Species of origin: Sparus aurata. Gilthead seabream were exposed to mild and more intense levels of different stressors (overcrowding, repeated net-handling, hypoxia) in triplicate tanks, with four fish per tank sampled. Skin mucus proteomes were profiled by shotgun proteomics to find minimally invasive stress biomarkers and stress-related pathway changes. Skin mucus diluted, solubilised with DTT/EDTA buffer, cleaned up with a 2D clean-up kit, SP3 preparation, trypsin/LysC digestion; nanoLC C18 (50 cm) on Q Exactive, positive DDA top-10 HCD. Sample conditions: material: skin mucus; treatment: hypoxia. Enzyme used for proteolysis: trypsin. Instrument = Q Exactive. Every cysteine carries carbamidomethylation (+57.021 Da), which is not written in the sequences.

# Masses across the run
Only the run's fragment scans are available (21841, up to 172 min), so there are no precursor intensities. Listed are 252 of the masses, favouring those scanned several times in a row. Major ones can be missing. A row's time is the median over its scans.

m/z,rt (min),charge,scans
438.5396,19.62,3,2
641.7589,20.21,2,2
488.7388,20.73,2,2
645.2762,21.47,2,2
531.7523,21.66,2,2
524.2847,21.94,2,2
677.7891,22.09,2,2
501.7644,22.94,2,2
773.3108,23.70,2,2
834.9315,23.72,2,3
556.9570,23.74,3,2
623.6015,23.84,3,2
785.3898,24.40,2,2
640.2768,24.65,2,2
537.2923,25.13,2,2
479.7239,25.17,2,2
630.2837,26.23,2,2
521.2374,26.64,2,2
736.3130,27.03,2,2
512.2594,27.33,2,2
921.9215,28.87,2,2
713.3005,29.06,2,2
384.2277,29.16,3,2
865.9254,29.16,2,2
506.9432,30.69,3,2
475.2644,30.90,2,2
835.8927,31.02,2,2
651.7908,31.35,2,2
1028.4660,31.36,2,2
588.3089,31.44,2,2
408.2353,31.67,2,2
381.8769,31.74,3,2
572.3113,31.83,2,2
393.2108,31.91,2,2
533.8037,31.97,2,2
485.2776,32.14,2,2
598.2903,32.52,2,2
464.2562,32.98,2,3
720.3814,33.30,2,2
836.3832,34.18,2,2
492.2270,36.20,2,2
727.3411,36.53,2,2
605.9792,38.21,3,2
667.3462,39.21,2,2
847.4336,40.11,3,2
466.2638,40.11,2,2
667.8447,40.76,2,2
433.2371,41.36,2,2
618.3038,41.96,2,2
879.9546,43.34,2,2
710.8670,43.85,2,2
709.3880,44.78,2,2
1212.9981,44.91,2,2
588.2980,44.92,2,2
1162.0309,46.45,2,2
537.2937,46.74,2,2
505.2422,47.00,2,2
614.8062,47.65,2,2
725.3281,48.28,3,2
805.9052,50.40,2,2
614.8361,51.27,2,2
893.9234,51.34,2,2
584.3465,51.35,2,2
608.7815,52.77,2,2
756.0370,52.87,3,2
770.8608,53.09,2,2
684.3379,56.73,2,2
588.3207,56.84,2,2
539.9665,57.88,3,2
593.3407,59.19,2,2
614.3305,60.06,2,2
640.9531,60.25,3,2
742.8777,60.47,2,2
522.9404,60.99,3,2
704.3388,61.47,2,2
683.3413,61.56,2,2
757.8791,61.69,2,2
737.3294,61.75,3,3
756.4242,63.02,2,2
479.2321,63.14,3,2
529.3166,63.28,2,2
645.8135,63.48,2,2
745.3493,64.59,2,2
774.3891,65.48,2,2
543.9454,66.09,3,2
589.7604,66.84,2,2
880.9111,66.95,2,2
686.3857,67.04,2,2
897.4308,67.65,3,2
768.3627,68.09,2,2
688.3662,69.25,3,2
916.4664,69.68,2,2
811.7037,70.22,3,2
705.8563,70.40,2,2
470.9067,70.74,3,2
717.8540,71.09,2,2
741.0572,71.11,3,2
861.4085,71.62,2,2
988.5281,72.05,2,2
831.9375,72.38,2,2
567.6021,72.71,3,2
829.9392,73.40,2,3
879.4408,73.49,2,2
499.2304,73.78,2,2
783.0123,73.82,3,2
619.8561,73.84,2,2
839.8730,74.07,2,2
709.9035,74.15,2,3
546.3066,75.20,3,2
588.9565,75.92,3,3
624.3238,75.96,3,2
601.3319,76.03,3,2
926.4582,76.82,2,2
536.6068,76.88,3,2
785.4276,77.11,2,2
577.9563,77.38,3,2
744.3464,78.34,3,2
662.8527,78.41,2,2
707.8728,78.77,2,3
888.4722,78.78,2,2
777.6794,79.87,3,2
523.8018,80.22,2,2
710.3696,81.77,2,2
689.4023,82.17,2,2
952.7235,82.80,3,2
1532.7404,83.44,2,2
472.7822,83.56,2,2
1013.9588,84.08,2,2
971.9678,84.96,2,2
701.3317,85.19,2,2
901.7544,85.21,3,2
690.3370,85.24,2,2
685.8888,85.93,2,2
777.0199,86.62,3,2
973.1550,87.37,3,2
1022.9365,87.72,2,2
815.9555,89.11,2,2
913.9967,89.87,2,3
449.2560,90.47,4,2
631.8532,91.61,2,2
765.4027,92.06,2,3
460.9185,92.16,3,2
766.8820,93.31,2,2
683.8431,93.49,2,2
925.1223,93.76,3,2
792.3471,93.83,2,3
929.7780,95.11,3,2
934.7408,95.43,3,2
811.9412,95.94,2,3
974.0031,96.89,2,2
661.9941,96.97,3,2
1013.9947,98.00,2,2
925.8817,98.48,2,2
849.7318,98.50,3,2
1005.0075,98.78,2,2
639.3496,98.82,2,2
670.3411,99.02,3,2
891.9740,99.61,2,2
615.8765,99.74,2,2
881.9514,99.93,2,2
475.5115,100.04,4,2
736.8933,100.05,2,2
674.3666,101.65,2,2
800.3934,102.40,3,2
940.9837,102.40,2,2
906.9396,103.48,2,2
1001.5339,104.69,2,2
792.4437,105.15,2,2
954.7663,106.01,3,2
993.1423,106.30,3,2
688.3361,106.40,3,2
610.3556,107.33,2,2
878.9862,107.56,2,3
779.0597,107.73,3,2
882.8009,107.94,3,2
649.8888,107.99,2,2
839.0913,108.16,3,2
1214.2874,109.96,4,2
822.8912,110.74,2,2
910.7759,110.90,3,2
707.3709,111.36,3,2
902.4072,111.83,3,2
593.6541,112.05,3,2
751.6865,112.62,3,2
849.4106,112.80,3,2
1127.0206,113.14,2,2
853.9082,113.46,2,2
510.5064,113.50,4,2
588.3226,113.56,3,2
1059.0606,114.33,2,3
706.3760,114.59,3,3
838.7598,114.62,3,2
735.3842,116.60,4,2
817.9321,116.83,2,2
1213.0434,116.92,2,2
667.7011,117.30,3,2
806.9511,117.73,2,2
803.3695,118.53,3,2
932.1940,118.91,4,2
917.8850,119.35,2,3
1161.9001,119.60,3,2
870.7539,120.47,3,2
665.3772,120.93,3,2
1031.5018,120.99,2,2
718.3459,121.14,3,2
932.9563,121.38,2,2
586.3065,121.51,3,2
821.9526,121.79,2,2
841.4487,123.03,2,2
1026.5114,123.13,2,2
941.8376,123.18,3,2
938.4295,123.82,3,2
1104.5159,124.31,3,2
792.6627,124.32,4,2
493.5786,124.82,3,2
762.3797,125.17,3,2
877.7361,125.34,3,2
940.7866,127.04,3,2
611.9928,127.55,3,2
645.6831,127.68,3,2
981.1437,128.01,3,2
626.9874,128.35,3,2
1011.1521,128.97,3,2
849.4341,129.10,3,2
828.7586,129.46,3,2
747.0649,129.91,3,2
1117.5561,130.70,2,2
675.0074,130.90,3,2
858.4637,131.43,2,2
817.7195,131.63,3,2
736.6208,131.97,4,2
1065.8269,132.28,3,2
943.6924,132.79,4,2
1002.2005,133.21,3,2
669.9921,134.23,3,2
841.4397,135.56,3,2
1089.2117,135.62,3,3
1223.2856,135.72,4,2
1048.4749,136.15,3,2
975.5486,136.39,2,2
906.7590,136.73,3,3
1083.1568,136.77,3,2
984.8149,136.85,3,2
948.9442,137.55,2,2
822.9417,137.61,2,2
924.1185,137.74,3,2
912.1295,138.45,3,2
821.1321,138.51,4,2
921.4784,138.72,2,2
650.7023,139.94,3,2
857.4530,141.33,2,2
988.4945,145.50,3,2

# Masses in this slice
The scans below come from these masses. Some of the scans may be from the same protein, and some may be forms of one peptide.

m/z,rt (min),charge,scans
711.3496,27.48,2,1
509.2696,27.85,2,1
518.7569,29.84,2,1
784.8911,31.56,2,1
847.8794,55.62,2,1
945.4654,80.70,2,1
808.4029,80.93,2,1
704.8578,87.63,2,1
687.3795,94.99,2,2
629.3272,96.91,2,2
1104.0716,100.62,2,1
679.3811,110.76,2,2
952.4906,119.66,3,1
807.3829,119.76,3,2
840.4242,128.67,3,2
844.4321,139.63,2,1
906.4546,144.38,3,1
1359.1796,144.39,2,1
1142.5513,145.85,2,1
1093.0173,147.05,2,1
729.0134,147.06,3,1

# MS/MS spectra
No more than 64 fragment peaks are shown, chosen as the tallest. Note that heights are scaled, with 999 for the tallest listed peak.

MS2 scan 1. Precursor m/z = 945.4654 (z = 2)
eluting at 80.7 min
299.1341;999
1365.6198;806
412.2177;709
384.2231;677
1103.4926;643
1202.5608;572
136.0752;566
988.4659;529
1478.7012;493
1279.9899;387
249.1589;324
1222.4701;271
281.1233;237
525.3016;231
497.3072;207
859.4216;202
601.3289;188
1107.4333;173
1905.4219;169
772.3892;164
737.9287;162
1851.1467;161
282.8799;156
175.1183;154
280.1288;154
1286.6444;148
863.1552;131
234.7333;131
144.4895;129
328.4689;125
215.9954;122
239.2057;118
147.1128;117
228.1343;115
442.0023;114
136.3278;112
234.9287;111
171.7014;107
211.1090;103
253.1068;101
Top candidate: PSNILYVDESGNPESIR
Certainty: 0.99
Not ruled out: none close
From: Ribosomal protein S6 kinase (RPS6KA1, A0A671V8W9)
Peak assignments: 136.0752 (imm Y) | 175.1183 (y1) | 228.1343 (NI internal) | 281.1233 (b3-H2O) | 299.1341 (b3) | 384.2231 (a4) | 412.2177 (b4) | 497.3072 (a5) | 525.3016 (b5) | 601.3289 (y5) | 772.3892 (y7) | 859.4216 (y8) | 988.4659 (y9) | 1103.4926 (y10) | 1202.5608 (y11) | 1365.6198 (y12) | 1478.7012 (y13)

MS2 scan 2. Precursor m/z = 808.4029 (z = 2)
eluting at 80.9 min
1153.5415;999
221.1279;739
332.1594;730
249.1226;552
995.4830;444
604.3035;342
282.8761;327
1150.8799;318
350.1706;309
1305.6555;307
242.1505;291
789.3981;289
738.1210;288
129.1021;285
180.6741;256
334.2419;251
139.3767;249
Top candidate: TFTLGTLYDARDDK
Certainty: 0.90
Not ruled out: none close
From: Neoverrucotoxin subunit beta-like (LOC115571480, A0A671Y352)
Peak assignments: 129.1021 (y1-H2O) | 221.1279 (a2) | 249.1226 (b2) | 332.1594 (b3-H2O) | 350.1706 (b3) | 604.3035 (y5) | 995.4830 (y8) | 1153.5415 (y10)

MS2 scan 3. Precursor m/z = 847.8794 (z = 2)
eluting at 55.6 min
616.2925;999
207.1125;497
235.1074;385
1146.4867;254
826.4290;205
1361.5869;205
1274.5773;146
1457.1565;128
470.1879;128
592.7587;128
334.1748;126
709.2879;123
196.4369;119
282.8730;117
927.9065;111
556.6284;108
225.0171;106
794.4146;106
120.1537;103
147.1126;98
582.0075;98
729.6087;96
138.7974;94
Top candidate: SFVSQCCPLPEQDK
Certainty: 0.99
Not ruled out: none close
From: Extracellular matrix protein 1b (LOC115567919, A0A671X3S3)
Peak assignments: 147.1126 (y1) | 207.1125 (a2) | 235.1074 (b2) | 334.1748 (b3) | 470.1879 (PEQD internal) | 616.2925 (y5) | 826.4290 (y7) | 1146.4867 (y9) | 1361.5869 (y11)

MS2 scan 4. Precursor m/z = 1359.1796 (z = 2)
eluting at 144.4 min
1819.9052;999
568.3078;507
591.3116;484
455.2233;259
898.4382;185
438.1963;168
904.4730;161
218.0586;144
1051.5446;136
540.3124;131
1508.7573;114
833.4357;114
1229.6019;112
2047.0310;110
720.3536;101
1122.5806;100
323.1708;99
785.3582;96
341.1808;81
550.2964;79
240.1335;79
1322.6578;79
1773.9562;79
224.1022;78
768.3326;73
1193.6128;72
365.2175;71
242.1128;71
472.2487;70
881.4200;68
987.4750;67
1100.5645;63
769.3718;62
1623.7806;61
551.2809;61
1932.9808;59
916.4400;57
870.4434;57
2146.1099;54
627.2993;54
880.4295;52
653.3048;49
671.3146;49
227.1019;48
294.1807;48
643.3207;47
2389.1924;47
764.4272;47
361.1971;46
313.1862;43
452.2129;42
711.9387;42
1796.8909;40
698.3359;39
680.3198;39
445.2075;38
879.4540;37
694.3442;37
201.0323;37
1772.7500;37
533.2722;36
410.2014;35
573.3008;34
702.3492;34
Top candidate: GCIPGSVNIPVDSVEAAFALEPEAFK
Certainty: 0.99
Not ruled out: none close
From: Thiosulfate sulfurtransferase like domain containing 1 (tstd1, A0A671WG43)
Peak assignments: 218.0586 (b2) | 224.1022 (PGS-H2O internal) | 227.1019 (EP internal) | 242.1128 (PGS internal) | 294.1807 (y2) | 341.1808 (PGSV internal) | 365.2175 (y3) | 445.2075 (PEAF internal) | 455.2233 (PGSVN internal) | 568.3078 (PGSVNI internal) | 573.3008 (y5-H2O) | 591.3116 (y5) | 627.2993 (PVDSVE internal) | 643.3207 (a7) | 653.3048 (b7-H2O) | 671.3146 (b7) | 702.3492 (y6-H2O) | 720.3536 (y6) | 768.3326 (b8-NH3) | 785.3582 (b8) | 833.4357 (y7) | 870.4434 (a9) | 880.4295 (b9-H2O) | 881.4200 (b9-NH3) | 898.4382 (b9) | 904.4730 (y8) | 1051.5446 (y9) | 1122.5806 (y10) | 1193.6128 (y11) | 1322.6578 (y12) | 1508.7573 (y14) | 1623.7806 (y15) | 1819.9052 (y17) | 1932.9808 (y18) | 2047.0310 (y19) | 2146.1099 (y20)

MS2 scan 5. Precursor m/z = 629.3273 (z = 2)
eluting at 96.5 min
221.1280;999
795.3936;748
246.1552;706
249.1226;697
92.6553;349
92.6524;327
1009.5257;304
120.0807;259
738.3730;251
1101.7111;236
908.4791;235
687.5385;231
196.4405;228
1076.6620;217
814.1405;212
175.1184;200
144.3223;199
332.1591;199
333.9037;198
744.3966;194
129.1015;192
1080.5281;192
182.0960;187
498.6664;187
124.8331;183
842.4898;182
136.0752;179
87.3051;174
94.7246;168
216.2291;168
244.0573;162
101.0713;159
Compared with scan 2, this peptide measures about 358.15 Da lighter. Recurring here: scan 2's b2. Moved by the same mass: that scan's y5 to 246.1552 (y2 here), y10 to 795.3936 (y7 here).
Top candidate: TFTLGTLYDAR
Certainty: 0.99
Not ruled out: none close
From: Neoverrucotoxin subunit beta-like (LOC115571480, A0A671Y352)
Peak assignments: 120.0807 (imm F) | 136.0752 (imm Y) | 175.1184 (y1) | 221.1280 (a2) | 246.1552 (y2) | 249.1226 (b2) | 332.1591 (b3-H2O) | 738.3730 (y6) | 795.3936 (y7) | 908.4791 (y8) | 1009.5257 (y9)

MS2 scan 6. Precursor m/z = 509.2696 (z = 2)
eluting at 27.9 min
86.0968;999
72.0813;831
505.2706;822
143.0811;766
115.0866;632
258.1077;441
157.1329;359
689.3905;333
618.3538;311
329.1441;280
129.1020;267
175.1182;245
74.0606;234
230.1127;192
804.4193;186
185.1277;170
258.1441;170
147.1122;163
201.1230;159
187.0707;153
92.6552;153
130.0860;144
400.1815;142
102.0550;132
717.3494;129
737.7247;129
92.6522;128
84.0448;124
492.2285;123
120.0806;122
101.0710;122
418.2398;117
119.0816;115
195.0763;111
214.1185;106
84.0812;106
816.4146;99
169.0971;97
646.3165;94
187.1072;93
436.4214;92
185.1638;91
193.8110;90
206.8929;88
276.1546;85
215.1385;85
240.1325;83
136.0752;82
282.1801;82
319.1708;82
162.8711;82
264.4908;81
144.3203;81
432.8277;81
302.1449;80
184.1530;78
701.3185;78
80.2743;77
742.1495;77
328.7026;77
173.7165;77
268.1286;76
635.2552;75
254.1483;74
Top candidate: AAADAISVGSR
Certainty: 0.99
Not ruled out: none close
From: Tubulin folding cofactor B (TBCB, A0A671VWR8)
Peak assignments: 72.0813 (imm V) | 86.0968 (imm L/I) | 115.0866 (a2) | 143.0811 (b2) | 157.1329 (AI-CO internal) | 169.0971 (SV-H2O internal) | 175.1182 (y1) | 185.1277 (AI internal) | 187.0707 (AD internal) | 187.1072 (SV internal) | 201.1230 (IS internal) | 214.1185 (b3) | 258.1077 (AAD internal) | 302.1449 (y3-NH3) | 319.1708 (y3) | 329.1441 (b4) | 400.1815 (b5) | 418.2398 (y4) | 505.2706 (y5) | 618.3538 (y6) | 689.3905 (y7) | 804.4193 (y8)

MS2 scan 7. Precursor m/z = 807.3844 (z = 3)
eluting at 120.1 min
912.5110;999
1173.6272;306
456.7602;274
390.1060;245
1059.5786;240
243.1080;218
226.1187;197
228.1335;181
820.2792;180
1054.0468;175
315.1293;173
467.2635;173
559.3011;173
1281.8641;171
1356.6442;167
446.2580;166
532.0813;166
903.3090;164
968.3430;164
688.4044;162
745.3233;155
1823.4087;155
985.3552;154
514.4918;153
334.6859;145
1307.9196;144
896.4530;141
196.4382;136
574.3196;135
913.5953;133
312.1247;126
Top candidate: CNDSLDDTVVQNFPQIQEGLK
Certainty: 0.90
Not ruled out: none close
From: Neoverrucotoxin subunit beta-like (LOC115571480, A0A671Y352)
Peak assignments: 226.1187 (PQ internal) | 228.1335 (VQ internal) | 243.1080 (QN internal) | 315.1293 (QEG internal) | 390.1060 (b3) | 446.2580 (y4) | 456.7602 (y8++) | 467.2635 (PQIQ internal) | 574.3196 (y5) | 820.2792 (b7) | 903.3090 (b8-H2O) | 912.5110 (y8) | 1059.5786 (y9) | 1173.6272 (y10)

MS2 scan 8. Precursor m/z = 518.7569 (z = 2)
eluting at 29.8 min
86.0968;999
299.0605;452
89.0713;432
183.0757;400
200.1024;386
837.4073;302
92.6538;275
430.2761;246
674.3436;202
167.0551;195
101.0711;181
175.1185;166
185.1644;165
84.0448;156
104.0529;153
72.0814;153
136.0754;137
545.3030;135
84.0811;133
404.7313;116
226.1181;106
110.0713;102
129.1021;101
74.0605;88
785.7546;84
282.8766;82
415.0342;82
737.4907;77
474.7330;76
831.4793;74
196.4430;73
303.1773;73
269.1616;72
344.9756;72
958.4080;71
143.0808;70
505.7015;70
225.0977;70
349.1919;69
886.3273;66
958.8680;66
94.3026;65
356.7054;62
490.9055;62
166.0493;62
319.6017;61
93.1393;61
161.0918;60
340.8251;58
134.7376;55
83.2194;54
Top candidate: AQYEDIAAR
Certainty: 0.99
Not ruled out: none close
From: Intermediate filament protein ON3-like (LOC115585627, A0A671YCQ4)
Peak assignments: 84.0448 (imm E-H2O) | 86.0968 (imm L/I) | 101.0711 (imm Q) | 136.0754 (imm Y) | 175.1185 (y1) | 183.0757 (b2-NH3) | 200.1024 (b2) | 430.2761 (y4) | 545.3030 (y5) | 674.3436 (y6) | 837.4073 (y7)

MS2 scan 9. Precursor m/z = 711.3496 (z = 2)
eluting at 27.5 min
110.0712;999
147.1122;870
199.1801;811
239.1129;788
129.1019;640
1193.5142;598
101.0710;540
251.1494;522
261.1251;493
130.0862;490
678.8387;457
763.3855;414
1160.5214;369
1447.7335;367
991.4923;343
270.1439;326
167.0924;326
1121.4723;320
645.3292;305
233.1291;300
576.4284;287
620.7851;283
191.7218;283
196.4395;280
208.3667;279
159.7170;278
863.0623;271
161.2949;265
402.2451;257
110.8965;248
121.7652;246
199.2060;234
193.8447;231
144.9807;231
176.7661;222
Top candidate: unassigned

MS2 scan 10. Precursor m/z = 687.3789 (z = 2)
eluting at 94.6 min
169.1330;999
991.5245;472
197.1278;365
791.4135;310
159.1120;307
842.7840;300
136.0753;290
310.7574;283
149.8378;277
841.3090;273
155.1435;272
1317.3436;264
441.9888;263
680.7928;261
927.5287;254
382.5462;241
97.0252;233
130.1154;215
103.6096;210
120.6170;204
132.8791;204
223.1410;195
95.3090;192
Top candidate: SVPVTVWM[+15.9949]TPLK
Certainty: 0.60
Not ruled out: other, probability 0.40
From: Neoverrucotoxin subunit beta-like (LOC115571480, A0A671Y352), if the peptide is right
Peak assignments: 159.1120 (a2) | 791.4135 (y6) | 927.5287 (y8-CH4SO) | 991.5245 (y8)

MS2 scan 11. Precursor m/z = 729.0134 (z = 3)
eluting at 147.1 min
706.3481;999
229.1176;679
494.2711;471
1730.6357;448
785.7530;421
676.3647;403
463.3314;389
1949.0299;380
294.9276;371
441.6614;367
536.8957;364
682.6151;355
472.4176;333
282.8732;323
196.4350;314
Top candidate: DLLWYACDLTLDPDTAFR
Certainty: 0.60
Not ruled out: other, probability 0.40
From: Neoverrucotoxin subunit beta-like (LOC115571480, A0A671Y352), if the peptide is right
Peak assignments: 229.1176 (b2) | 494.2711 (y4) | 706.3481 (y6)

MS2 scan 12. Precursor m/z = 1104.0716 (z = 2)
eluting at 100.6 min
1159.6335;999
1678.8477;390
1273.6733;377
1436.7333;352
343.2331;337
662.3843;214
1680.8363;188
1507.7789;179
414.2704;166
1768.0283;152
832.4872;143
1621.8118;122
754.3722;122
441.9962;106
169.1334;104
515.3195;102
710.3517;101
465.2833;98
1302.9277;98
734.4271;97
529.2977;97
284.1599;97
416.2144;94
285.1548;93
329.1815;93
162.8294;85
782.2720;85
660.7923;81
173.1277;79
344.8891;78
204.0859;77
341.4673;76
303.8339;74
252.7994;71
Top candidate: VTTNIGNAYNPETGIFTAPVK
Certainty: 0.99
Not ruled out: none close
From: C1q domain-containing protein (A0A671TWC6)
Peak assignments: 173.1277 (a2) | 284.1599 (b3-H2O) | 285.1548 (NIG internal) | 329.1815 (TNI internal) | 343.2331 (y3) | 414.2704 (y4) | 416.2144 (b4) | 515.3195 (y5) | 529.2977 (b5) | 662.3843 (y6) | 710.3517 (y13-NH3++) | 754.3722 (b8-NH3) | 832.4872 (y8) | 1159.6335 (y11) | 1273.6733 (y12) | 1436.7333 (y13) | 1507.7789 (y14) | 1621.8118 (y15) | 1678.8477 (y16)

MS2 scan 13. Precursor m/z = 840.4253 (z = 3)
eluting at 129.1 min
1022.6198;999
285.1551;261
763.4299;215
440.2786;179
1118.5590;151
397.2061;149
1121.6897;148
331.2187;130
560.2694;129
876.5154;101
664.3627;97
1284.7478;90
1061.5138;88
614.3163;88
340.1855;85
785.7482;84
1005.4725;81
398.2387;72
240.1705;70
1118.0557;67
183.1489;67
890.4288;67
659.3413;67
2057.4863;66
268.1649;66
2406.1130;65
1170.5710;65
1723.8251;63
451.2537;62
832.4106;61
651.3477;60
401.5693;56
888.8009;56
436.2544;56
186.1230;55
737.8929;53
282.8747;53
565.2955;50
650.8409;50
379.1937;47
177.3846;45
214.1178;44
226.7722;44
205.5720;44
Top candidate: NGILLTEDFTDIPDVETVTDRR
Certainty: 0.60
Not ruled out: other, probability 0.40
From: Neoverrucotoxin subunit beta-like (LOC115571480, A0A671Y352), if the peptide is right
Peak assignments: 285.1551 (b3) | 331.2187 (y2) | 398.2387 (b4) | 650.8409 (y11++) | 651.3477 (y11++ M+1) | 832.4106 (y14++) | 1061.5138 (y18++) | 1118.0557 (y19++) | 1118.5590 (y19++ M+1) | 1170.5710 (y10-NH3)
Another precursor seems to contribute: GPLEYVPPAAVEVVLK (2+), giving 268.1649 (b3) | 397.2061 (b4) | 560.2694 (b5) | 659.3413 (b6) | 1022.6198 (y10) | 1121.6897 (y11) | 1284.7478 (y12)

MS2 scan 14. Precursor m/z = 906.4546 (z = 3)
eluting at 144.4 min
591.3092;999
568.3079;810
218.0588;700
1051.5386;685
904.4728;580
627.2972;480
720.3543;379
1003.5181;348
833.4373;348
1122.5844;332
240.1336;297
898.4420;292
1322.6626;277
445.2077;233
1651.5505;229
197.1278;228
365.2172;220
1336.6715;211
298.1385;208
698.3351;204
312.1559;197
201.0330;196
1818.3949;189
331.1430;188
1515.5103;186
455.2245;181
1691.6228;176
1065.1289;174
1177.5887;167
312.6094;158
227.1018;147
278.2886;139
The same neutral mass as scan 4, in a different charge state and at about the same time. Shared peaks include that scan's y3, y5, y6, y7, y8, y9, y10 and y12.
Top candidate: GCIPGSVNIPVDSVEAAFALEPEAFK
Certainty: 0.90
Not ruled out: none close
From: Thiosulfate sulfurtransferase like domain containing 1 (tstd1, A0A671WG43)
Peak assignments: 197.1278 (PV internal) | 218.0588 (b2) | 227.1018 (EP internal) | 298.1385 (PEA internal) | 312.1559 (PVD internal) | 331.1430 (b3) | 365.2172 (y3) | 445.2077 (PEAF internal) | 455.2245 (PGSVN internal) | 568.3079 (PGSVNI internal) | 591.3092 (y5) | 627.2972 (PVDSVE internal) | 720.3543 (y6) | 833.4373 (y7) | 898.4420 (b9) | 904.4728 (y8) | 1051.5386 (y9) | 1122.5844 (y10) | 1322.6626 (y12)

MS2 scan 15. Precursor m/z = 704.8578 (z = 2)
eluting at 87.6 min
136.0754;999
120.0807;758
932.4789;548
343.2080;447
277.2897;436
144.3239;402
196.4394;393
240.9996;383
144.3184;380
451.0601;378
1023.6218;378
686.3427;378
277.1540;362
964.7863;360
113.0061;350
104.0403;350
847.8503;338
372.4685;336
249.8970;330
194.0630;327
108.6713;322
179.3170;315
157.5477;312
Top candidate: IYAEFVEVDAPR
Certainty: 0.90
Not ruled out: none close
From: Regulator of G-protein signaling 1 (RGS13, A0A671VPF3)
Peak assignments: 120.0807 (imm F) | 136.0754 (imm Y) | 277.1540 (b2) | 343.2080 (y3) | 686.3427 (y6) | 932.4789 (y8)

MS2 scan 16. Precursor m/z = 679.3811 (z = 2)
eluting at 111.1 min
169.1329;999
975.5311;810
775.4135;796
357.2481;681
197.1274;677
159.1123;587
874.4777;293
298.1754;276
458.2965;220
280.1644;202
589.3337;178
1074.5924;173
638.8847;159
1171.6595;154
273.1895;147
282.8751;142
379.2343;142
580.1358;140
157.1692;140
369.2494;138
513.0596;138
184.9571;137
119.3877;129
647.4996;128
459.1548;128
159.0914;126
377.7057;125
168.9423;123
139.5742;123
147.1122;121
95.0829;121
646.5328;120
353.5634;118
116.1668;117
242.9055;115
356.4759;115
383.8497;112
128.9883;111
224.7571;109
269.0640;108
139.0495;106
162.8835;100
Top candidate: SVPVTVWMTPLK
Certainty: 0.99
Not ruled out: none close
From: Neoverrucotoxin subunit beta-like (LOC115571480, A0A671Y352)
Peak assignments: 147.1122 (y1) | 159.0914 (imm W) | 159.1123 (a2) | 169.1329 (VP-CO internal) | 197.1274 (VP internal) | 280.1644 (PVT-H2O internal) | 298.1754 (PVT internal) | 357.2481 (y3) | 458.2965 (y4) | 589.3337 (y5) | 775.4135 (y6) | 874.4777 (y7) | 975.5311 (y8) | 1074.5924 (y9) | 1171.6595 (y10)

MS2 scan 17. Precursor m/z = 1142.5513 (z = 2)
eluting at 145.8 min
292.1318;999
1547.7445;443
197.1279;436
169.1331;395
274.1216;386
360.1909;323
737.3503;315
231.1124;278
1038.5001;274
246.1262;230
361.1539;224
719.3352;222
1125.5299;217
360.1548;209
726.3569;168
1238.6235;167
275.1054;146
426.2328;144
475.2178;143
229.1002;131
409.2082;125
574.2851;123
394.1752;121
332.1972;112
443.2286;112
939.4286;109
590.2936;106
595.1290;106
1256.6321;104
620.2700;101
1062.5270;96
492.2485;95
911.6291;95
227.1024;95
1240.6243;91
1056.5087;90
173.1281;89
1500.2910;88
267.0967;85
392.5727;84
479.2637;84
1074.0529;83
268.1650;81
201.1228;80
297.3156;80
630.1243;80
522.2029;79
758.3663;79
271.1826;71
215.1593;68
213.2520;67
Top candidate: FTEPVYPGIGTWNGSSVSLCL
Certainty: 0.90
Not ruled out: none close
From: Neoverrucotoxin subunit beta-like (LOC115571480, A0A671Y352)
Peak assignments: 231.1124 (b2-H2O) | 268.1650 (PGI internal) | 274.1216 (y2-H2O) | 292.1318 (y2) | 360.1548 (b3-H2O) | 360.1909 (PVY internal) | 361.1539 (SLC internal) | 426.2328 (PGIGT internal) | 475.2178 (b4) | 492.2485 (y4) | 574.2851 (b5) | 719.3352 (b6-H2O) | 737.3503 (b6) | 1547.7445 (y15)

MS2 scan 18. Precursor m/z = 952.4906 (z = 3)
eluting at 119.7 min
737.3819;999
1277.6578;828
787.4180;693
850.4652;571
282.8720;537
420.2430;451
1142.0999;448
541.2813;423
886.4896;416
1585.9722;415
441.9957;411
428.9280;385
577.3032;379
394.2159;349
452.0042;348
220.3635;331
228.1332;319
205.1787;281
Top candidate: RGGGNVVFVSSVAGYQPMQALGPYSVSK
Certainty: 0.90
Not ruled out: none close
From: Dehydrogenase/reductase (SDR family) member 4 (dhrs4, A0A671UR37)
Peak assignments: 228.1332 (VAG internal) | 394.2159 (b8++) | 420.2430 (y4) | 541.2813 (b6) | 737.3819 (y7) | 787.4180 (b8) | 850.4652 (y8) | 886.4896 (b9) | 1277.6578 (y12)

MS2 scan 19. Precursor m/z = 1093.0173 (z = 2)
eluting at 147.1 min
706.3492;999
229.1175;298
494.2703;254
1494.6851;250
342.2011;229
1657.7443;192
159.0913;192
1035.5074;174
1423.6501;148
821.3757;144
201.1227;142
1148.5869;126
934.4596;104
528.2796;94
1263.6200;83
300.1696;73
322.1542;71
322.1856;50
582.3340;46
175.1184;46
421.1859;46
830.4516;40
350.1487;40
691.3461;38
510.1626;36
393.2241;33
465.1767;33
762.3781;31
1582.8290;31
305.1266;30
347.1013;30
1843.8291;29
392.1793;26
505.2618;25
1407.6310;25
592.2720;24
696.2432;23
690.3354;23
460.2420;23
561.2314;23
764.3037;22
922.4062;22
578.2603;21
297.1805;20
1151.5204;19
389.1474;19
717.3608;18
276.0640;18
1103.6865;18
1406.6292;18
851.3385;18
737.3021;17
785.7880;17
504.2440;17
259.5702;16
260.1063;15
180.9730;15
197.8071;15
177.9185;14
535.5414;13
Top candidate: DLLWYACDLTLDPDTAFR
Certainty: 0.99
Not ruled out: none close
From: Neoverrucotoxin subunit beta-like (LOC115571480, A0A671Y352)
Peak assignments: 159.0913 (imm W) | 175.1184 (y1) | 201.1227 (a2) | 229.1175 (b2) | 276.0640 (CD internal) | 300.1696 (LW internal) | 322.1542 (WY-CO internal) | 322.1856 (y2) | 342.2011 (b3) | 347.1013 (ACD internal) | 350.1487 (WY internal) | 389.1474 (CDL internal) | 393.2241 (y3) | 421.1859 (WYA internal) | 494.2703 (y4) | 510.1626 (YACD internal) | 528.2796 (b4) | 592.2720 (y5-NH3) | 691.3461 (b5) | 706.3492 (y6) | 762.3781 (b6) | 821.3757 (y7) | 922.4062 (b7) | 934.4596 (y8) | 1035.5074 (y9) | 1148.5869 (y10) | 1263.6200 (y11) | 1406.6292 (y12-NH3) | 1407.6310 (y12-NH3 M+1) | 1423.6501 (y12) | 1494.6851 (y13) | 1657.7443 (y14) | 1843.8291 (y15)

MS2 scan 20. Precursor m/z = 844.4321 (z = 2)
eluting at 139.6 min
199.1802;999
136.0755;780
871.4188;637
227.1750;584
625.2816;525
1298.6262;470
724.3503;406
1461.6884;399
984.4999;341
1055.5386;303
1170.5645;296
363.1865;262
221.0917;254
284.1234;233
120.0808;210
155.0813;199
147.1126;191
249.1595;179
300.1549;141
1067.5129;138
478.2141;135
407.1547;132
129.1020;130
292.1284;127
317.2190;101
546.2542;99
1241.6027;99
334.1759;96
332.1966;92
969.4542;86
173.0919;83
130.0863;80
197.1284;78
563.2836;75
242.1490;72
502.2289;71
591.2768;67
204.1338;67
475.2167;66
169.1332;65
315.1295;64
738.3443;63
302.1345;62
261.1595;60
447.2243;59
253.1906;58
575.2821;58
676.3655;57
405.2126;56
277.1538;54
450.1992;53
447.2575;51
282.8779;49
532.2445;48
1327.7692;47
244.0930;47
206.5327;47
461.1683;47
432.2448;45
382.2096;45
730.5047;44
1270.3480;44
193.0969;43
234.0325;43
Top candidate: ILYGADALFVFDSEK
Certainty: 0.99
Not ruled out: none close
From: Neoverrucotoxin subunit beta-like (LOC115571480, A0A671Y352)
Peak assignments: 120.0808 (imm F) | 129.1020 (y1-H2O) | 130.0863 (y1-NH3) | 136.0755 (imm Y) | 147.1126 (y1) | 193.0969 (YG-CO internal) | 199.1802 (a2) | 221.0917 (YG internal) | 227.1750 (b2) | 244.0930 (GAD internal) | 249.1595 (LY-CO internal) | 261.1595 (LF internal) | 277.1538 (LY internal) | 292.1284 (YGA internal) | 300.1549 (DAL internal) | 315.1295 (GADA internal) | 332.1966 (ALF internal) | 334.1759 (LYG internal) | 363.1865 (y3) | 405.2126 (LYGA internal) | 407.1547 (YGAD internal) | 447.2243 (DALF internal) | 447.2575 (b4) | 478.2141 (y4) | 625.2816 (y5) | 724.3503 (y6) | 871.4188 (y7) | 984.4999 (y8) | 1055.5386 (y9) | 1170.5645 (y10) | 1241.6027 (y11) | 1298.6262 (y12) | 1461.6884 (y13)

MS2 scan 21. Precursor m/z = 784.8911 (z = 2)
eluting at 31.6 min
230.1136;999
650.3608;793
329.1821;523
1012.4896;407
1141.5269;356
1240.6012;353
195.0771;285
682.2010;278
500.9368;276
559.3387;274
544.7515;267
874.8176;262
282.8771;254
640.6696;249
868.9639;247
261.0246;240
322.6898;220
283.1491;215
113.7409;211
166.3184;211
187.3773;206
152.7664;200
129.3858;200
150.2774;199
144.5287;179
Top candidate: TQVVETTCPPPSPR
Certainty: 0.90
Not ruled out: none close
From: Kelch domain containing 4 (KLHDC4, A0A671UUZ0)
Peak assignments: 230.1136 (b2) | 329.1821 (b3) | 650.3608 (y6) | 1012.4896 (y9) | 1141.5269 (y10) | 1240.6012 (y11)

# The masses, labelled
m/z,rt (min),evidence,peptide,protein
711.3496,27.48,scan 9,not assigned,-
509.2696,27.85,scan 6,AAADAISVGSR,TBCB
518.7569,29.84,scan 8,AQYEDIAAR,Intermediate filament protein ON3-like (A0A671YCQ4)
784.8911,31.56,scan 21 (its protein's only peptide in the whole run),TQVVETTCPPPSPR,KLHDC4 (rests on one peptide)
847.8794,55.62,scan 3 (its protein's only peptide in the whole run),SFVSQCCPLPEQDK,Extracellular matrix protein 1b (A0A671X3S3) (rests on one peptide)
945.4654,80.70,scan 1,PSNILYVDESGNPESIR,RPS6KA1
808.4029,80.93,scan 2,TFTLGTLYDARDDK,Neoverrucotoxin subunit beta-like (A0A671Y352)
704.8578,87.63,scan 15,IYAEFVEVDAPR,RGS13
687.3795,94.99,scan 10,SVPVTVWM[+15.9949]TPLK (uncertain),"Neoverrucotoxin subunit beta-like (A0A671Y352), if the peptide is right"
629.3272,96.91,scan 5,TFTLGTLYDAR,Neoverrucotoxin subunit beta-like (A0A671Y352)
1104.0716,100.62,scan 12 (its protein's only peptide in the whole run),VTTNIGNAYNPETGIFTAPVK,C1q domain-containing protein (A0A671TWC6) (rests on one peptide)
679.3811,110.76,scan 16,SVPVTVWMTPLK,Neoverrucotoxin subunit beta-like (A0A671Y352)
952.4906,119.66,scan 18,RGGGNVVFVSSVAGYQPMQALGPYSVSK,dhrs4
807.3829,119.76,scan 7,CNDSLDDTVVQNFPQIQEGLK,Neoverrucotoxin subunit beta-like (A0A671Y352)
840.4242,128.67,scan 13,NGILLTEDFTDIPDVETVTDRR (uncertain),"Neoverrucotoxin subunit beta-like (A0A671Y352), if the peptide is right"
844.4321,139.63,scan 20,ILYGADALFVFDSEK,Neoverrucotoxin subunit beta-like (A0A671Y352)
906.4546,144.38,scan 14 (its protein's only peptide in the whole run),GCIPGSVNIPVDSVEAAFALEPEAFK,tstd1 (rests on one peptide)
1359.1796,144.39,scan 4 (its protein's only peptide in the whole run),GCIPGSVNIPVDSVEAAFALEPEAFK,tstd1 (rests on one peptide)
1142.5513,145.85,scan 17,FTEPVYPGIGTWNGSSVSLCL,Neoverrucotoxin subunit beta-like (A0A671Y352)
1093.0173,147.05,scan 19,DLLWYACDLTLDPDTAFR,Neoverrucotoxin subunit beta-like (A0A671Y352)
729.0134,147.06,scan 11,DLLWYACDLTLDPDTAFR (uncertain),"Neoverrucotoxin subunit beta-like (A0A671Y352), if the peptide is right"

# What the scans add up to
- Scans 2, 5, 7, 16, 17, 19 and 20: 7 peptides of Neoverrucotoxin subunit beta-like (LOC115571480, A0A671Y352). These scans cover residues 15-28, 141-155, 237-248, 283-303, 518-535 and 681-701 of its 701 residues. Scans 10, 11 and 13 may belong here too.